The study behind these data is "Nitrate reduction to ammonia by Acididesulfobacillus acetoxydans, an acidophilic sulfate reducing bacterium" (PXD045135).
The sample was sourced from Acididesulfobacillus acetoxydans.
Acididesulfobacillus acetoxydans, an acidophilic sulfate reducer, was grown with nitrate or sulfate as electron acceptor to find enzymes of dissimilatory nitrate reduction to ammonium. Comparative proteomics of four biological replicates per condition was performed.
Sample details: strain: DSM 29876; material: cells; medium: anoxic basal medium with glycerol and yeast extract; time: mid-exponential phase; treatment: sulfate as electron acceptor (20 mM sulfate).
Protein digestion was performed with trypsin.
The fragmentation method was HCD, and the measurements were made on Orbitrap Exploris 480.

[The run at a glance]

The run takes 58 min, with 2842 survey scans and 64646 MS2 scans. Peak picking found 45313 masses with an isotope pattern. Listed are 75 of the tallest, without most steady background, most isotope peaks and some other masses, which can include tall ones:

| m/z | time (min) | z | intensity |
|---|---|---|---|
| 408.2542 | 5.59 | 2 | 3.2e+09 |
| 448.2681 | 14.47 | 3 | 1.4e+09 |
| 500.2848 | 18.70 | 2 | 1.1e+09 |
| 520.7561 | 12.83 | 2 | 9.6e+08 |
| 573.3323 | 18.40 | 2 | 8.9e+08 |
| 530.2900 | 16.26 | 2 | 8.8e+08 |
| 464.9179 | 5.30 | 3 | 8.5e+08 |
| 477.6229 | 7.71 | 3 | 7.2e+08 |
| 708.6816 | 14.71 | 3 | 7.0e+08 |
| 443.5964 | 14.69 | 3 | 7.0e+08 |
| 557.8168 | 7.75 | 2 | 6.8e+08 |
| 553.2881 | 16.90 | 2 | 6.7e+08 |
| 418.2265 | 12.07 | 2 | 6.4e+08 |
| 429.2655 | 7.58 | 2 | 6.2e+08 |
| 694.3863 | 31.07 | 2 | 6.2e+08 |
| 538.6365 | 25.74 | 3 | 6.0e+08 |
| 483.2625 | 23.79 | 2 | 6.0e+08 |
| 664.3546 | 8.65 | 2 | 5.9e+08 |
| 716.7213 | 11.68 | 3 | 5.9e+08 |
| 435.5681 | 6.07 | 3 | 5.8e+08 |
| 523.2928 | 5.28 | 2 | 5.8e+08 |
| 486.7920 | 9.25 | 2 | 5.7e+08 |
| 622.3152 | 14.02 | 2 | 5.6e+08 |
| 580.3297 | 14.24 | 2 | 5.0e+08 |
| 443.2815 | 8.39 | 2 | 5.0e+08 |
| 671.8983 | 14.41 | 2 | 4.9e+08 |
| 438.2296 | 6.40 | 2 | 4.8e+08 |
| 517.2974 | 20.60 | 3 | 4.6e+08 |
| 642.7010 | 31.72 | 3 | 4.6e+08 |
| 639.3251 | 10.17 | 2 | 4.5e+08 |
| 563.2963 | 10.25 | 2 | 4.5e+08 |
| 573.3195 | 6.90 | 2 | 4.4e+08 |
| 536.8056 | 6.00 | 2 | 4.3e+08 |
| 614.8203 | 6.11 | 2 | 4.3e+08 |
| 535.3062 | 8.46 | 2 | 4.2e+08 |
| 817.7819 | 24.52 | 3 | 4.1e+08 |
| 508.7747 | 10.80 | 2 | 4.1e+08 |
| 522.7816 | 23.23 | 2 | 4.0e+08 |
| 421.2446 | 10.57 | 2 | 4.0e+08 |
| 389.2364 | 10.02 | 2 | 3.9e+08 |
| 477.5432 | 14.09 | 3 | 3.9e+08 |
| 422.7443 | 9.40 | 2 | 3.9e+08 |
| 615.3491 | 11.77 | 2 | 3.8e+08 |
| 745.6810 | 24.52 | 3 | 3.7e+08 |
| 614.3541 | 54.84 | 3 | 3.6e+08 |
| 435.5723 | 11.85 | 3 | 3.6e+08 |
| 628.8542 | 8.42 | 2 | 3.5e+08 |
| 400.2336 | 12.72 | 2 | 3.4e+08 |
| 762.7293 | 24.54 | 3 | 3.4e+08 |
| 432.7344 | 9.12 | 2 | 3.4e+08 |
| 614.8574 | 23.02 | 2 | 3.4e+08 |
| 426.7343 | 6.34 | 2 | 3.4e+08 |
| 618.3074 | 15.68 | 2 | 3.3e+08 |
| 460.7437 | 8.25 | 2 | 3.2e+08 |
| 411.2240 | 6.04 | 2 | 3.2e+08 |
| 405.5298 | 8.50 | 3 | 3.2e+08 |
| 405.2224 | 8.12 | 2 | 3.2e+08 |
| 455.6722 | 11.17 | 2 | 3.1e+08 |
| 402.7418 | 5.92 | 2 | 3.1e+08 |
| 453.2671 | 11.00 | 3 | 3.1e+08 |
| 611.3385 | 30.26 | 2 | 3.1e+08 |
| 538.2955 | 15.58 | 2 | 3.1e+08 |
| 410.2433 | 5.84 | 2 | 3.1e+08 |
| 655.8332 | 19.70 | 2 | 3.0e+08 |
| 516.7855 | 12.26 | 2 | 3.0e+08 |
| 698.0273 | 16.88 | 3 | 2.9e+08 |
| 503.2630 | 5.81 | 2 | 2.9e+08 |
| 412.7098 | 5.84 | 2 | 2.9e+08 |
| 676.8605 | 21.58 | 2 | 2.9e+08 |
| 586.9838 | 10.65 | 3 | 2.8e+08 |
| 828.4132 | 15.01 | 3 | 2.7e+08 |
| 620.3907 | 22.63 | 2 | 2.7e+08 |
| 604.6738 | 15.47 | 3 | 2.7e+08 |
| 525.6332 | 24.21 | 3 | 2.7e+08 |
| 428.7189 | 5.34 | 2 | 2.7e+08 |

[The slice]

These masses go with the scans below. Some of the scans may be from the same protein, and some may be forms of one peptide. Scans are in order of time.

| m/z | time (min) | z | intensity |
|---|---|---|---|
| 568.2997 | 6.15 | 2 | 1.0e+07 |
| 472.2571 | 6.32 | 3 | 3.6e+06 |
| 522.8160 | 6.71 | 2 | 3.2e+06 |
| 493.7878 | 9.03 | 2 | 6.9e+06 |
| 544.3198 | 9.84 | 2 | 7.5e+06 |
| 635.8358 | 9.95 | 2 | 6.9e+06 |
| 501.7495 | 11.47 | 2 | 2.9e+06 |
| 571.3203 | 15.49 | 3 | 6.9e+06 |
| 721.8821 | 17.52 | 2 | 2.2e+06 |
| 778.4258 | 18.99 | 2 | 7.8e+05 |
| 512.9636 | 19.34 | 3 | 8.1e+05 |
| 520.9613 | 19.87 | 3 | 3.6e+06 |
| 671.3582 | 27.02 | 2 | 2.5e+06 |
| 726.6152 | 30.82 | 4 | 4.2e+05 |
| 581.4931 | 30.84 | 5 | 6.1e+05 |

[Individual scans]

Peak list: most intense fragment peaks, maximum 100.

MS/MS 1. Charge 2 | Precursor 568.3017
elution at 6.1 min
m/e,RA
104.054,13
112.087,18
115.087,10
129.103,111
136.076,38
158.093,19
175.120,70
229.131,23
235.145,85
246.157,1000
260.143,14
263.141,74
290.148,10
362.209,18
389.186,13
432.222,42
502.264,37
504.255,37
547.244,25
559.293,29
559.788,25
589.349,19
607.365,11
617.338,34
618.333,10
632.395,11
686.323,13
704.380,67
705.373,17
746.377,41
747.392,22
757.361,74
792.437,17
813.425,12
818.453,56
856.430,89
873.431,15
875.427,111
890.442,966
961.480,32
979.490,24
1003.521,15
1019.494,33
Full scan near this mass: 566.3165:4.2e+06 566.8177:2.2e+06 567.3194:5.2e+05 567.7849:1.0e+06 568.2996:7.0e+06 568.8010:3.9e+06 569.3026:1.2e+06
Best hit: VYVARDADAR (0.99)
Protein: 50S ribosomal protein L30e-like (DEACI_0787, A0A8S0Y1Z5)
Marked peaks: y2 (246.157), b8 (890.442), y8-NH3 (856.430), a2 (235.145), y7-NH3 (757.361), b2 (263.141), y1 (175.120), b6 (704.380), y4 (432.222), immonium Y (136.076), y9-NH3 (1019.494), b9 (961.480), prec-H2O^2 (559.293), prec-NH3^2 (559.788), y2-NH3 (229.131), y1-NH3 (158.093), b5 (589.349), immonium R-NH3 (112.087), b3 (362.209), y6-NH3 (686.323)
Probably mixed in: MKEELGNGTR, 2+, precursor 567.78. Ions: b2 (260.143), b3 (389.186), y5 (504.255), y6 (617.338), y8 (875.427), y9 (1003.521)

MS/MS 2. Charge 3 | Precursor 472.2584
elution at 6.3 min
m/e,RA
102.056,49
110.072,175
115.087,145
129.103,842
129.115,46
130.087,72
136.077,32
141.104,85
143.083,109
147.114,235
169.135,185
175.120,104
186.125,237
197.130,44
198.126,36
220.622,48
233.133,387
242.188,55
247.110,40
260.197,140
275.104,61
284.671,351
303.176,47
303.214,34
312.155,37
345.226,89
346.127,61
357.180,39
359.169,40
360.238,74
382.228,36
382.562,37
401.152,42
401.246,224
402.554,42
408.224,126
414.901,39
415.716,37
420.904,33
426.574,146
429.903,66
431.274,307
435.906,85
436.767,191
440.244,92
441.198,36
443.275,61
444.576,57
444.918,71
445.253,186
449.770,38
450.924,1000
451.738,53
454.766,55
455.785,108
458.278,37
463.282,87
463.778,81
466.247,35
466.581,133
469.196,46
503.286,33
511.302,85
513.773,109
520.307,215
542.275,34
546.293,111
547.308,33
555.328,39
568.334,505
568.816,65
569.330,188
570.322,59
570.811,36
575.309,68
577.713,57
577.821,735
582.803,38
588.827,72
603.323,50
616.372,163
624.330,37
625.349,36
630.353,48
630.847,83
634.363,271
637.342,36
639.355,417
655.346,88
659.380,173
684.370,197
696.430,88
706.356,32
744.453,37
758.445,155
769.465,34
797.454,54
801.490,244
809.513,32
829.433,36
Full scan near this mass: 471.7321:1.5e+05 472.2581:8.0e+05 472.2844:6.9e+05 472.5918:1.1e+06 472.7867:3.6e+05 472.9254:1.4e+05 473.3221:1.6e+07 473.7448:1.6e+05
Best hit: M[Oxidation]LDETLKHAGRK (0.99)
Protein: 50S ribosomal protein L30e-like (DEACI_0787, A0A8S0Y1Z5)
Marked peaks: prec-CH4SO^3 (450.924), y1-H2O (129.103), y10^2 (577.821), y5 (568.334), a2 (233.133), y5^2 (284.671), y4 (431.274), y11^2 (634.363), y1 (147.114), y9^2 (520.307), immonium H (110.072), prec-NH3^3 (466.581), y8^2 (455.785), y6 (696.430), y9-H2O^2 (511.302), y3 (360.238), y1-NH3 (130.087), y10-H2O^2 (568.816), int(DET) (346.127), immonium E (102.056), immonium R (129.115), b2-CH4SO (197.130), b3-CH4SO (312.155), b4-CH4SO (441.198), y2 (303.214), y7 (809.513)
Probably mixed in: AAGKLNEIK, 2+, precursor 472.28. Ions: b2 (143.083), y2 (260.197), y4 (503.286), b6 (555.328), y5 (616.372), b7 (684.370), b8 (797.454), y7 (801.490)

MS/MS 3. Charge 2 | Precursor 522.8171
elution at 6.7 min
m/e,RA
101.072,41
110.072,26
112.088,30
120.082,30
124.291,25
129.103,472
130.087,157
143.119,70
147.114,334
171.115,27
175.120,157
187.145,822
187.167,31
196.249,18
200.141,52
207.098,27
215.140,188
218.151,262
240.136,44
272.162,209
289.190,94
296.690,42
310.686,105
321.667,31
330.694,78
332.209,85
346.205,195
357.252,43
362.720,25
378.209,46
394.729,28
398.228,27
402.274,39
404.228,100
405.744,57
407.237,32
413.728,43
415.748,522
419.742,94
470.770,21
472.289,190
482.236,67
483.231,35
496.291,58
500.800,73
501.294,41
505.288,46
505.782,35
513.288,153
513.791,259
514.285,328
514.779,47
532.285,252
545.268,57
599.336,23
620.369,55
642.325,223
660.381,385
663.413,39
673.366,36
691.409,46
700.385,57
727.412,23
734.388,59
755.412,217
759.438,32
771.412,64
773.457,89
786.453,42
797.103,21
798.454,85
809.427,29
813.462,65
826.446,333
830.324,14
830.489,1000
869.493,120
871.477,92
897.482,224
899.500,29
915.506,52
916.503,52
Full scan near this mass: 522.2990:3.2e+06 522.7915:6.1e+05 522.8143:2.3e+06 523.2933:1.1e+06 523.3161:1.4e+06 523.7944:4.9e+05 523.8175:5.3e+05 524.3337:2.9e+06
Best hit: TIGLKQTQR (0.99)
Protein: 50S ribosomal protein L30e-like (DEACI_0787, A0A8S0Y1Z5)
Marked peaks: y7 (830.489), a2 (187.145), y7^2 (415.748), y5 (660.381), y4 (532.285), b3 (272.162), y8^2 (472.289), b2 (215.140), y1 (175.120), y3 (404.228), y5^2 (330.694), int(IG-CO) (143.119), y7-NH3 (813.462), immonium Q (101.072), y7-NH3^2 (407.237), immonium R-NH3 (112.088), int(IG) (171.115), b7-H2O^2 (362.720)
Probably mixed in: QRVEELAAK, 2+, precursor 522.30. Ions: y1 (147.114), y2 (218.151), y3 (289.190), y4 (402.274), b5 (642.325), b6 (755.412), b7 (826.446), b8 (897.482)

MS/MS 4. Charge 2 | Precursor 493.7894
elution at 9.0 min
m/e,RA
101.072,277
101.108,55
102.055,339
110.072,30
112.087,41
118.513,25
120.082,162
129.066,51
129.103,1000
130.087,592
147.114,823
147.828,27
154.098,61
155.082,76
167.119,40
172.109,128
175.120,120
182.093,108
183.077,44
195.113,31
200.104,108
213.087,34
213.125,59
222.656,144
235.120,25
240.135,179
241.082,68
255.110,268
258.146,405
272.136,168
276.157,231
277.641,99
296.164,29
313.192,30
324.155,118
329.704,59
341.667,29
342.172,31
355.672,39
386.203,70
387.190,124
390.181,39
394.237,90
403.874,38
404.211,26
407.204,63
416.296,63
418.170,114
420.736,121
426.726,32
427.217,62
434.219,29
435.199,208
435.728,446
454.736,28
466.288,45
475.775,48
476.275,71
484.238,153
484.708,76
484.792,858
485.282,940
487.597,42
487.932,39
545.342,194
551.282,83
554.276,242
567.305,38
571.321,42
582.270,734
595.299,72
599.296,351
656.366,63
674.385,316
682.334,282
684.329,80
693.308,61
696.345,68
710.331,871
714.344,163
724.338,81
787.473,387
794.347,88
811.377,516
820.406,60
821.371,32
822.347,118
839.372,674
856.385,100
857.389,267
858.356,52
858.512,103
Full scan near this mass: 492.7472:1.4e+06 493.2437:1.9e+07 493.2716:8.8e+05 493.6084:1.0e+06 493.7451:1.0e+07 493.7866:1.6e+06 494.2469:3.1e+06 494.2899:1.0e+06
Best hit: QALEERLK (0.99)
Protein: Valine--tRNA ligase (valS, A0A8S0XA20)
Marked peaks: y1-H2O (129.103), y1 (147.114), y1-NH3 (130.087), y6 (787.473), immonium E (102.055), y5 (674.385), a1 (101.072), y4 (545.342), a2 (172.109), b7^2 (420.736), b2 (200.104), b2-H2O (182.093), y7 (858.512), y6^2 (394.237), y3 (416.296), y5-H2O (656.366), immonium K (101.108), b2-NH3 (183.077), immonium R-NH3 (112.087), b6-NH3^2 (355.672), b3 (313.192), b3-NH3 (296.164)

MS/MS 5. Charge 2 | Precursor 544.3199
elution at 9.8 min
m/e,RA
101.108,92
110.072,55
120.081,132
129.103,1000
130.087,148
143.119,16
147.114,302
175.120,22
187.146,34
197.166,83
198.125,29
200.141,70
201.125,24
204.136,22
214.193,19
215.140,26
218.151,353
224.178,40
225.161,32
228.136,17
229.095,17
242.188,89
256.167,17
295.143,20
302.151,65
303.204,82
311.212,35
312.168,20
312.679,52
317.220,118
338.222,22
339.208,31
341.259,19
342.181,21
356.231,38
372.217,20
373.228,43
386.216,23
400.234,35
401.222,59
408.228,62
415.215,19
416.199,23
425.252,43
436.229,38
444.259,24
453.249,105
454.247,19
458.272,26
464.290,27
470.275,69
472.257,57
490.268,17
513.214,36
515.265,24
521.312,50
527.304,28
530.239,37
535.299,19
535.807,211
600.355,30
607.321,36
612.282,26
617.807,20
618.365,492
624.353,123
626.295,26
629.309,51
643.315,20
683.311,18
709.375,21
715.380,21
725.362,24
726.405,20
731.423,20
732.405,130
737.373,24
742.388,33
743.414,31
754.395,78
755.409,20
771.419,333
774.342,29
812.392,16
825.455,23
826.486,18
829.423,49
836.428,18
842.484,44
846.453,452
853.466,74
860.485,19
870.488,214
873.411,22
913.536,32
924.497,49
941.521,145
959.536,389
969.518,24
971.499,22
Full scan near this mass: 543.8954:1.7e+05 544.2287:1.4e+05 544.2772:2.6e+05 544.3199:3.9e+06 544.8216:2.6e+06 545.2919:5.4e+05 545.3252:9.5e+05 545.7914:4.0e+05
Best hit: KLNNPGFVAK (0.99)
Protein: Valine--tRNA ligase (valS, A0A8S0XA20)
Marked peaks: y1-H2O (129.103), y6 (618.365), y8 (846.453), y9 (959.536), y2 (218.151), b7 (771.419), y1 (147.114), b8 (870.488), prec-NH3^2 (535.807), y1-NH3 (130.087), b9 (941.521), immonium F (120.081), y7 (732.405), b6 (624.353), y3 (317.220), b4-NH3 (453.249), a1 (101.108), b2 (242.188), b7-NH3 (754.395), b8-NH3 (853.466), y2-H2O (200.141), b4 (470.275), int(PGF) (302.151), int(PGFV) (401.222), int(PGFVA) (472.257), b6^2 (312.679), y5 (521.312), y8-NH3 (829.423), b9-NH3 (924.497), b2-H2O (224.178), b3 (356.231), b6-NH3 (607.321), b2-NH3 (225.161), a9 (913.536), b3-NH3 (339.208), y4 (464.290), y2-NH3 (201.125), b7^2 (386.216), b3-H2O (338.222), y7-NH3 (715.380), int(LNN) (342.181), y8-NH3^2 (415.215), a2 (214.193), int(NN) (229.095), int(LN) (228.136)

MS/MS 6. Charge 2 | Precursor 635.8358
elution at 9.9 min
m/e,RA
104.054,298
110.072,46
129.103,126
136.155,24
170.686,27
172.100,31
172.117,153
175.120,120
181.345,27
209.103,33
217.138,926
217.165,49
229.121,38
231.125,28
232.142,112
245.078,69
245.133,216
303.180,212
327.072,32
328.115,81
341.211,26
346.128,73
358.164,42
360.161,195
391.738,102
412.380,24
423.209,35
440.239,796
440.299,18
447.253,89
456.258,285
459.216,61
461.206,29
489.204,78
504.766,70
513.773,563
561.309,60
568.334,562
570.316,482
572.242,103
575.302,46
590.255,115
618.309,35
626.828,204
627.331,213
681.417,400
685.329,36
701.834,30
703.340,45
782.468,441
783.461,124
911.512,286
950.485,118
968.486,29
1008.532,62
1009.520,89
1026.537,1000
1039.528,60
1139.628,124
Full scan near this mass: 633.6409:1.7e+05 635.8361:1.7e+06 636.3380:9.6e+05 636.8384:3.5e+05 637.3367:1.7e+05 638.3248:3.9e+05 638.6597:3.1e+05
Best hit: MLDETLKHAGR (0.99)
Protein: 50S ribosomal protein L30e-like (DEACI_0787, A0A8S0Y1Z5)
Marked peaks: y9 (1026.537), a2 (217.138), y4 (440.239), y9^2 (513.773), y5 (568.334), y10^2 (570.316), y7 (782.468), y6 (681.417), immonium M (104.054), y8 (911.512), y8^2 (456.258), b2 (245.133), prec-H2O^2 iso1 (627.331), y3 (303.180), prec-H2O^2 (626.828), b3 (360.161), y10 (1139.628), y1 (175.120), b8-H2O (950.485), b5 (590.255), y2 (232.142), b5-H2O (572.242), y7^2 (391.738), y9-NH3 (1009.520), y8-H2O^2 (447.253), int(DET-H2O) (328.115), b4 (489.204), int(DET) (346.128), y9-H2O^2 (504.766), int(DE) (245.078), y9-H2O (1008.532), b9 (1039.528), y10-H2O^2 (561.309), immonium H (110.072), b6 (703.340), int(LDE) (358.164), int(LD) (229.121), b6-H2O (685.329), y4-NH3 (423.209), int(HA) (209.103), b8 (968.486), a4 (461.206), y6^2 (341.211)

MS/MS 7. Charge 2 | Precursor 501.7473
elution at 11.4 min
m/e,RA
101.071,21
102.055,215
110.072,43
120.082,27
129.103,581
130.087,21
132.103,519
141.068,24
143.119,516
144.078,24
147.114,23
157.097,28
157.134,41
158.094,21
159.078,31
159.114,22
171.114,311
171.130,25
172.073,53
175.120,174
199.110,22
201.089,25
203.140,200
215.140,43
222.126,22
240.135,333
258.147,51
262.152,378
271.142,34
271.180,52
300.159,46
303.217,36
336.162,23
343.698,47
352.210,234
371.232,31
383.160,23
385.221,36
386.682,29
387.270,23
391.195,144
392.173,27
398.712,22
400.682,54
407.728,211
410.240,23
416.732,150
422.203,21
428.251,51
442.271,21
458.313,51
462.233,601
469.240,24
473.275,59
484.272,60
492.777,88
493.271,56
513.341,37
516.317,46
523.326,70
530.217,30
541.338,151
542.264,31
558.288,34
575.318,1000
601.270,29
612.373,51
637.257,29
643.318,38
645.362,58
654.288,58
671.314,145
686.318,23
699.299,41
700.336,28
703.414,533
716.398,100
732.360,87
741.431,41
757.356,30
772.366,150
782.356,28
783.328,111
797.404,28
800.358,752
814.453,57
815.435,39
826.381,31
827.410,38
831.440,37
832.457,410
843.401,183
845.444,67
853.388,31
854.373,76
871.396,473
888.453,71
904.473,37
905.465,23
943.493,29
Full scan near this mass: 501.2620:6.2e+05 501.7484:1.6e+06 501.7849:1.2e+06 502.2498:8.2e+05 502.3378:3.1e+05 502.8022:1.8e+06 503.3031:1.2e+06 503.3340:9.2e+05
Best hit: NGVRDEEAL (0.99)
Protein: Nitrogen regulatory protein P-II (DEACI_0608, A0A8S0W7G4)
Marked peaks: b7 (800.358), y1 (132.103), b8 (871.396), immonium E (102.055), y2 (203.140), a8 (843.401), a7 (772.366), b6 (671.314), b7-NH3 (783.328), y6 (732.360), b8-NH3 (854.373), y8 (888.453), b6-NH3 (654.288), b7^2 (400.682), b2 (172.073), a6 (643.318), b3 (271.142), b8-H2O (853.388), b7-H2O (782.356), b7-NH3^2 (392.173), a2 (144.078), b6^2 (336.162)
Probably mixed in: GLEKLAESR, 2+, precursor 501.79. Ions: b2 (171.114), y1 (175.120), y2 (262.152), b3 (300.159), y3 (391.195), b4 (428.251), y4 (462.233), b5 (541.338), y5 (575.318), b6 (612.373), y6 (703.414), y7 (832.457)

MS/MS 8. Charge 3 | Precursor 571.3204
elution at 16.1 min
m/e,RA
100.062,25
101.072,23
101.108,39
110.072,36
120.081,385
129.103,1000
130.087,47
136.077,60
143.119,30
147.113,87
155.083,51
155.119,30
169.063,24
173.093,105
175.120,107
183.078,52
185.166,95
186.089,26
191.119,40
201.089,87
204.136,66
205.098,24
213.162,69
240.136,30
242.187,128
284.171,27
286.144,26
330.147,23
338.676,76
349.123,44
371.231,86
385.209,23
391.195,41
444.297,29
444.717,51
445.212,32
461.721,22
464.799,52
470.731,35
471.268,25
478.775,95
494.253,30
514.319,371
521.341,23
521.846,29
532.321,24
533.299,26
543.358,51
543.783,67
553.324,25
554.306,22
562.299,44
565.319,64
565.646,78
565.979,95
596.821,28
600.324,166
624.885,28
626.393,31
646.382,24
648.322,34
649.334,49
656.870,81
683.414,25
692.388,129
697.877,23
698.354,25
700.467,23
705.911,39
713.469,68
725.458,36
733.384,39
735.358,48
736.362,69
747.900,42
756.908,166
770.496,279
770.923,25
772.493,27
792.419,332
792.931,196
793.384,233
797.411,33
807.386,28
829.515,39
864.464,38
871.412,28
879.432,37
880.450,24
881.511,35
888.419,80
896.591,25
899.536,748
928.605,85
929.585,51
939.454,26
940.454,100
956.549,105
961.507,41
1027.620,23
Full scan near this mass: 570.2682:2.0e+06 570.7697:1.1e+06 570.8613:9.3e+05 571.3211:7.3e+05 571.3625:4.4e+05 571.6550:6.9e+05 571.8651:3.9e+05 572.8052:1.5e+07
Best hit: KAEAIIVVPDEESRR (0.99)
Protein: Valine--tRNA ligase (valS, A0A8S0XA20)
Marked peaks: y14^2 (792.419), y13^2 (756.908), y10^2 (600.324), y12^2 (692.388), y1 (175.120), prec-NH3^3 iso1 (565.979), y11^2 (656.870), y7 (888.419), prec-NH3^3 (565.646), y5^2 (338.676), y9^2 (543.783), prec-H2O^3 (565.319), y7^2 (444.717), y13-H2O^2 (747.900), a1 (101.108), b7 (725.458), b6 (626.393), y8^2 (494.253), y7-NH3 (871.412)
Probably mixed in: EAFGSDSLEGK, 2+, precursor 570.27. Ions: y1 (147.113), b2 (201.089), y2 (204.136), y5 (533.299), y6 (648.322), y7 (735.358), y9 (939.454)

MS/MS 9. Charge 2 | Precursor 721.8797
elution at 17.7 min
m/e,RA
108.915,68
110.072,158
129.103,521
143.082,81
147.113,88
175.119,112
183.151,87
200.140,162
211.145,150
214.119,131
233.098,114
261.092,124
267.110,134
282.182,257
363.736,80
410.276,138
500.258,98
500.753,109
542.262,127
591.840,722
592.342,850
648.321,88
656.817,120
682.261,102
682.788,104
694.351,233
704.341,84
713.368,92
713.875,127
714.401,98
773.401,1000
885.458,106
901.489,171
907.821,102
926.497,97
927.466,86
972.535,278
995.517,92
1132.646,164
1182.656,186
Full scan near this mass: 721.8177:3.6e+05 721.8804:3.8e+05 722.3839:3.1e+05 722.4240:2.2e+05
Best hit: MEPLAKPAMEAVR (0.90)
Protein: Valine--tRNA ligase (valS, A0A8S0XA20)
Marked peaks: y7 (773.401), y11^2 iso1 (592.342), y11^2 (591.840), y9 (972.535), int(PLA) (282.182), y11 (1182.656), y8 (901.489), int(PLAK) (410.276), b5 (542.262), prec-NH3^2 iso1 (713.875), b2 (261.092), a2 (233.098), y1 (175.119), prec-NH3^2 (713.368)

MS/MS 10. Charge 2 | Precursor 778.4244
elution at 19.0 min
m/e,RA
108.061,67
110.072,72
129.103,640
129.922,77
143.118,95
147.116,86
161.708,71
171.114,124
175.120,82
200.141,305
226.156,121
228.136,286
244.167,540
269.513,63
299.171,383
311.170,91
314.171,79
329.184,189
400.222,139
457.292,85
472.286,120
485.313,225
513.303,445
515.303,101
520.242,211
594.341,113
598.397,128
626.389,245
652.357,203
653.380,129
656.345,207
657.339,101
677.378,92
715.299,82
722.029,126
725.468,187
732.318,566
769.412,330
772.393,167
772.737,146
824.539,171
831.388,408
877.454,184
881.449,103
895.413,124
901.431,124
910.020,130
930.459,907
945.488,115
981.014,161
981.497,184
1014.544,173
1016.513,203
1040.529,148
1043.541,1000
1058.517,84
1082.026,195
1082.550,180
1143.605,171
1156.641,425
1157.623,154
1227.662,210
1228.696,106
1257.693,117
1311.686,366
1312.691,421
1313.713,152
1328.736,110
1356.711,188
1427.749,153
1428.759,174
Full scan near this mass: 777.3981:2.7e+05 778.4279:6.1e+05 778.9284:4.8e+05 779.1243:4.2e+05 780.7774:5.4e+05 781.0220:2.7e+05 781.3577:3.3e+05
Relative to scan 8, the neutral mass is about 156.11 Da lighter. Recurring here: scan 8's b6, b7 and y1. Shifted by that mass: scan 8's y7 to 732.318 (y6 here).
Best hit: KAEAIIVVPDEESR (0.99)
Protein: Valine--tRNA ligase (valS, A0A8S0XA20)
Marked peaks: y9 (1043.541), y8 (930.459), y6 (732.318), b5 (513.303), y10 (1156.641), y7 (831.388), prec-H2O^2 (769.412), b2 (200.141), b6 (626.389), a5 (485.313), y4 (520.242), y11 (1227.662), b3 (329.184), y12 (1356.711), b7 (725.468), y13 iso1 (1428.759), b8 (824.539), y13 (1427.749), b4 (400.222), a6 (598.397), b3-H2O (311.170), y1 (175.120), y6-NH3 (715.299), int(EAI) (314.171)

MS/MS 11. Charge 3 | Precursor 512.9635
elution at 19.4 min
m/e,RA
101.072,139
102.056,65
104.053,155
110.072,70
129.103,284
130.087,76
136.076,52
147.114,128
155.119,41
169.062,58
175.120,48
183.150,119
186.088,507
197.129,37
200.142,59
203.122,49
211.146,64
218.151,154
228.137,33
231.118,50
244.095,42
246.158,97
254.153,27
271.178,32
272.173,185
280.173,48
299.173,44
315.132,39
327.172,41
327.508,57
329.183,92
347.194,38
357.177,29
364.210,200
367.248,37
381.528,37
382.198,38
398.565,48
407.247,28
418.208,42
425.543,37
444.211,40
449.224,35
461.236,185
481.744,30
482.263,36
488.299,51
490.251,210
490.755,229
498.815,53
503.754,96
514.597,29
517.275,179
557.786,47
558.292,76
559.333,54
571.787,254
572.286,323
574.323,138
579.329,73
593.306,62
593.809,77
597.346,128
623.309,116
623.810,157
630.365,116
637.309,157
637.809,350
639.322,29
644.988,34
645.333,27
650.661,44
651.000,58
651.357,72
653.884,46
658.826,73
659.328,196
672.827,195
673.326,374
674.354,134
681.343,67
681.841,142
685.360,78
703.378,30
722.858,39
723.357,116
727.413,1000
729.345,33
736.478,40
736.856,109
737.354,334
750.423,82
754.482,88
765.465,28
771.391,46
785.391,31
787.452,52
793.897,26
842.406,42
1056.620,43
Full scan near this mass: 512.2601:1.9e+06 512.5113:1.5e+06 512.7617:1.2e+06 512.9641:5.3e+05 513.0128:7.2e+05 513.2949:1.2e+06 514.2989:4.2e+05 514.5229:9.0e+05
Best hit: VMIHGLVLDAQGRK (0.90)
Protein: Valine--tRNA ligase (valS, A0A8S0XA20)
Marked peaks: y1-H2O (129.103), immonium M (104.053), immonium Q (101.072), y6 (674.354), y1 (147.114), y11^2 (597.346), b7 (750.423), y1-NH3 (130.087), b6 (651.357), immonium H (110.072), y5 (559.333), y7 (787.452), y4 (488.299), b2 (231.118), a2 (203.122), y5^2 (280.173), y11^3 (398.565), y12^2 (653.884), y10 (1056.620)
Probably mixed in: PIRPDERDYMAQINEAK, 4+, precursor 512.26. Ions: b2 (211.146), y2 (218.151), y3 (347.194), b3 (367.248), y4 (461.236), y5 (574.323), b5 (579.329)

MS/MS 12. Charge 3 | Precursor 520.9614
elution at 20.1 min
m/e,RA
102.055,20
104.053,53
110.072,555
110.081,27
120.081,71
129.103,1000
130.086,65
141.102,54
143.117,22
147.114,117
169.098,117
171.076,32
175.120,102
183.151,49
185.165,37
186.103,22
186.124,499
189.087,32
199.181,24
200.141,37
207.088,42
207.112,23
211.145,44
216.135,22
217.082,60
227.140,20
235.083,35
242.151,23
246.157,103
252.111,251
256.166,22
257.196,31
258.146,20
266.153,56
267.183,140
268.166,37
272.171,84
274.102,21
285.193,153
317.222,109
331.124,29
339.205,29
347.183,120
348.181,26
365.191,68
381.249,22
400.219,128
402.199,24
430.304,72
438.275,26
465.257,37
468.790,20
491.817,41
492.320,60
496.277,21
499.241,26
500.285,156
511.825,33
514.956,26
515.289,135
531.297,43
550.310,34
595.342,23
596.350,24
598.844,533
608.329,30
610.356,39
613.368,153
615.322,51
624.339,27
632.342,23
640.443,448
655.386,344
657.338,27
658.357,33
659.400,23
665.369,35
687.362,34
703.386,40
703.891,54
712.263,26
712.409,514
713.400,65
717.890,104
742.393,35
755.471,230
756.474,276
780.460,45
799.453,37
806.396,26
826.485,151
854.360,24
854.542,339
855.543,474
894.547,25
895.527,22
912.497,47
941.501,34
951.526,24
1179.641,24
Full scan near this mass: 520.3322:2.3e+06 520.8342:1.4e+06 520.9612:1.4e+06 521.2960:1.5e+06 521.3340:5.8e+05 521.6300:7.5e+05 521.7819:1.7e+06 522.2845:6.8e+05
Best hit: HNLPAVAVLDREAR (0.99)
Protein: Valine--tRNA ligase (valS, A0A8S0XA20)
Marked peaks: immonium H (110.072), y11^2 (598.844), y13^2 (712.409), y12^2 (655.386), b2 (252.111), prec-NH3^3 (515.289), b3-H2O (347.183), y2 (246.157), y1 (175.120), b3 (365.191), y4^2 (266.153), y13-NH3^2 (703.891), b6-NH3 (615.322), y8-NH3 (912.497), y4 (531.297), b7 (703.386), int(PAV) (268.166), y8^2 (465.257), b2-NH3 (235.083), y6-NH3 (742.393), y10^2 (550.310), b12^2 (658.357), int(PAVA) (339.205), prec-H2O^3 (514.956), y11-NH3 (1179.641), b6 (632.342), int(AVA) (242.151), int(LPAV) (381.249), immonium E (102.055)
Probably mixed in: GKVDPLLGLK, 2+, precursor 520.33. Ions: y1 (147.114), b2 (186.124), b3 (285.193), b4 (400.219), y4 (430.304), b6 (610.356), b8 (780.460)

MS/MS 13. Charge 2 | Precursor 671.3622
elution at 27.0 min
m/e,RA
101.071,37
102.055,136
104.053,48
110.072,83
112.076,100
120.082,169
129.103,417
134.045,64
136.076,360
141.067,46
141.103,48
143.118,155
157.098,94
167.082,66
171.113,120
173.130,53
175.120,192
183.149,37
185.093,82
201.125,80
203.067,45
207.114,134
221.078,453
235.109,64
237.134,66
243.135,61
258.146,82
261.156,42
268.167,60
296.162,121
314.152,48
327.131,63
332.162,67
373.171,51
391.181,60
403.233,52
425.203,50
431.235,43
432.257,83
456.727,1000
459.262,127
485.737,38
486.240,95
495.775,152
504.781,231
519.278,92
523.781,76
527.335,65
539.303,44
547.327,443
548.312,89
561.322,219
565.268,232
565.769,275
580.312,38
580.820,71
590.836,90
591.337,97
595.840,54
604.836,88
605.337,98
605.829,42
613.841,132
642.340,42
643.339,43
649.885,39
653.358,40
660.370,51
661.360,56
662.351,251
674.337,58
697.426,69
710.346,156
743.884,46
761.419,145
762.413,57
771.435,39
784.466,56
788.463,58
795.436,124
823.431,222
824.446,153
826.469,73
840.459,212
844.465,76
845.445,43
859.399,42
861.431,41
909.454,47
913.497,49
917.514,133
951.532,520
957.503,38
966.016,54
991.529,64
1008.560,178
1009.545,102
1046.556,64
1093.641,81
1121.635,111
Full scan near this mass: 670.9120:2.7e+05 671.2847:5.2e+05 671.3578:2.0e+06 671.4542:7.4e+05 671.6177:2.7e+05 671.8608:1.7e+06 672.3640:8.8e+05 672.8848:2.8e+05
Best hit: [Gln->pyro-Glu]-QALEERLKGLSD (0.99)
Protein: Valine--tRNA ligase (valS, A0A8S0XA20)
Marked peaks: b8 (951.532), y2 (221.078), prec-H2O^2 (662.351), b9^2 (504.781), b7 (823.431), b10^2 (561.322), b9 (1008.560), b6 (710.346), b9-H2O^2 (495.775), immonium E (102.055), y8 (917.514), y8^2 (459.262), a7 (795.436), b3 (296.162), b10 (1121.635), b11^2 iso1 (605.337), y5 (519.278), b11^2 (604.836), int(GLS) (258.146), a10 (1093.641), y9^2 (523.781), int(ERLK) (527.335), b9-NH3 (991.529), y9 (1046.556), y1 (134.045), a3 (268.167), y4 (391.181), y7 (788.463), b11-H2O^2 (595.840), y4-H2O (373.171), b4 (425.203), y2-H2O (203.067), y7-NH3 (771.435), y10^2 (580.312), immonium Q (101.071)

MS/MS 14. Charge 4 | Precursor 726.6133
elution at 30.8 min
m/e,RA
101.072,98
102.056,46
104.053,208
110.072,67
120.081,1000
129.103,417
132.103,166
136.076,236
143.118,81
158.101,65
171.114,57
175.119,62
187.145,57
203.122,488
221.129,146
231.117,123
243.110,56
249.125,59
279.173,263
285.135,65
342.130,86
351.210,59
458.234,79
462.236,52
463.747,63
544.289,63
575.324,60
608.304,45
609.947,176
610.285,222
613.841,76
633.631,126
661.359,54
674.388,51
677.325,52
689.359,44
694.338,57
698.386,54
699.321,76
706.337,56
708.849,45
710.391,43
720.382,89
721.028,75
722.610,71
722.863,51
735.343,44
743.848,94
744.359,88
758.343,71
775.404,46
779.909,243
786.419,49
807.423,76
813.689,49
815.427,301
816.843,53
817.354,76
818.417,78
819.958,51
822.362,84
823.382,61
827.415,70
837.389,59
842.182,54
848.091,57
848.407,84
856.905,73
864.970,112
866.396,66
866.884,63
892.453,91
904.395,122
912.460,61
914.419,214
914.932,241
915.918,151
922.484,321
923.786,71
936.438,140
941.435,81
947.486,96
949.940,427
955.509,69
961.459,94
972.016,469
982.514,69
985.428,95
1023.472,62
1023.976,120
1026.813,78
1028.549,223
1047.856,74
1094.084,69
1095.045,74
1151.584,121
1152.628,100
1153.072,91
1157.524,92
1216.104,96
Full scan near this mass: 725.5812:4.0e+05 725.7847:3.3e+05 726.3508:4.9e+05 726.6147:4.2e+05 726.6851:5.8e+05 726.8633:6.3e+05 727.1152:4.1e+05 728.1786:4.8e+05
Best hit: MVGGQEDMIVDVAYQLAQKKGGSHEGR (0.99)
Protein: 4-hydroxy-2-oxovalerate aldolase (DEACI_1575, A0A8S0WFD0)
Marked peaks: a2 (203.122), y18^2 (972.016), y17^2 (922.484), y15^2 (815.427), y14^2 (779.909), immonium Y (136.076), y19^2 (1028.549), immonium M (104.053), b2 (231.117), y21^2 (1151.584), y16^2 (864.970), immonium Q (101.072), y22^2 (1216.104), b24^3 (848.407), y7 (699.321), y8 (827.415), y9 (955.509), y20^2 (1094.084), immonium H (110.072), y1 (175.119), int(GGQ) (243.110), y13^2 (698.386), int(VAYQ) (462.236), immonium E (102.056), y13-H2O^2 (689.359)

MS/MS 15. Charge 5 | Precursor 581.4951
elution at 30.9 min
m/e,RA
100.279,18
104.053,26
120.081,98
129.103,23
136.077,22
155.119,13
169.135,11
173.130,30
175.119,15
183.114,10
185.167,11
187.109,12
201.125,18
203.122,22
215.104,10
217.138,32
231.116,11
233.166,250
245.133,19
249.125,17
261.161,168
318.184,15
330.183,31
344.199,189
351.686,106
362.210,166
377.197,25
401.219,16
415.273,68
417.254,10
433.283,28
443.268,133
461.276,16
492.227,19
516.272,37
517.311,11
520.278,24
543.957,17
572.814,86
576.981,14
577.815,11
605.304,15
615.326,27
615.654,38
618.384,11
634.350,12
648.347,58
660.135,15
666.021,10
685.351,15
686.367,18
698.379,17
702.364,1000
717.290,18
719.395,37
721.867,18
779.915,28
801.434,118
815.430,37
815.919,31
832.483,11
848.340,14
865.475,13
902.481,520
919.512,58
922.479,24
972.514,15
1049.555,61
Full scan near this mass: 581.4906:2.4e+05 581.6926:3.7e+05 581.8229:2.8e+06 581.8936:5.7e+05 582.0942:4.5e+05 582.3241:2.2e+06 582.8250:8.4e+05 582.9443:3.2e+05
Same neutral mass as scan 14, at another charge and at about the same time. Shared peaks include that scan's b2, y1, y13^2, y14^2, y15^2 and y17^2.
Best hit: MVGGQEDMIVDVAYQLAQKKGGSHEGR (0.90)
Protein: 4-hydroxy-2-oxovalerate aldolase (DEACI_1575, A0A8S0WFD0)
Marked peaks: y18^3 (648.347), y15^2 (815.430), y14^2 (779.915), y17^3 (615.326), immonium M (104.053), y17^2 (922.479), y14^3 (520.278), a2 (203.122), immonium Y (136.077), b7 (717.290), y13^2 (698.379), y15^3 (543.957), y1 (175.119), b8 (848.340), y16^3 (576.981), y12^2 (634.350), y11^2 (577.815), b2 (231.116)
Probably mixed in: IFTVPLDMAR, 2+, precursor 581.82. Ions: b2 (261.161), b3 (362.210), y3 (377.197), b4 (461.276), y4 (492.227), y6 (702.364), y7 (801.434), y8 (902.481), y9 (1049.555)

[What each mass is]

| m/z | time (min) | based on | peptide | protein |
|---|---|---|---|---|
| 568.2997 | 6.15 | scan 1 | VYVARDADAR | 50S ribosomal protein L30e-like (A0A8S0Y1Z5) |
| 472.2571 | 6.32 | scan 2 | M[Oxidation]LDETLKHAGRK | 50S ribosomal protein L30e-like (A0A8S0Y1Z5) |
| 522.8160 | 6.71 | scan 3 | TIGLKQTQR | 50S ribosomal protein L30e-like (A0A8S0Y1Z5) |
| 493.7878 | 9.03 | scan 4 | QALEERLK | valS |
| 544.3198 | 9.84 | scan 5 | KLNNPGFVAK | valS |
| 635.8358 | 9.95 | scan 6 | MLDETLKHAGR | 50S ribosomal protein L30e-like (A0A8S0Y1Z5) |
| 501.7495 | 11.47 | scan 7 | NGVRDEEAL | Nitrogen regulatory protein P-II (A0A8S0W7G4) |
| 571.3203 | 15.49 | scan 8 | KAEAIIVVPDEESRR | valS |
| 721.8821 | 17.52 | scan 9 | MEPLAKPAMEAVR | valS |
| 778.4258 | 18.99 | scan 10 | KAEAIIVVPDEESR | valS |
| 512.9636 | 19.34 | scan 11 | VMIHGLVLDAQGRK | valS |
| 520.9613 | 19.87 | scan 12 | HNLPAVAVLDREAR | valS |
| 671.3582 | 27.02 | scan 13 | [Gln->pyro-Glu]-QALEERLKGLSD | valS |
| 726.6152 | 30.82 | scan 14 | MVGGQEDMIVDVAYQLAQKKGGSHEGR | 4-hydroxy-2-oxovalerate aldolase (A0A8S0WFD0) |
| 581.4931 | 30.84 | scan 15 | MVGGQEDMIVDVAYQLAQKKGGSHEGR | 4-hydroxy-2-oxovalerate aldolase (A0A8S0WFD0) |

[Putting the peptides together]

- Scans 1, 2, 3 and 6: 4 peptides of 50S ribosomal protein L30e-like (DEACI_0787, A0A8S0Y1Z5). These scans cover residues 1-21 and 31-40 of its 85 residues.
- Scans 4, 5, 8, 9, 10, 11, 12 and 13: 8 peptides of Valine--tRNA ligase (valS, A0A8S0XA20). These scans cover residues 298-311, 373-385, 520-533, 784-798, 873-882 and 903-914 of its 914 residues.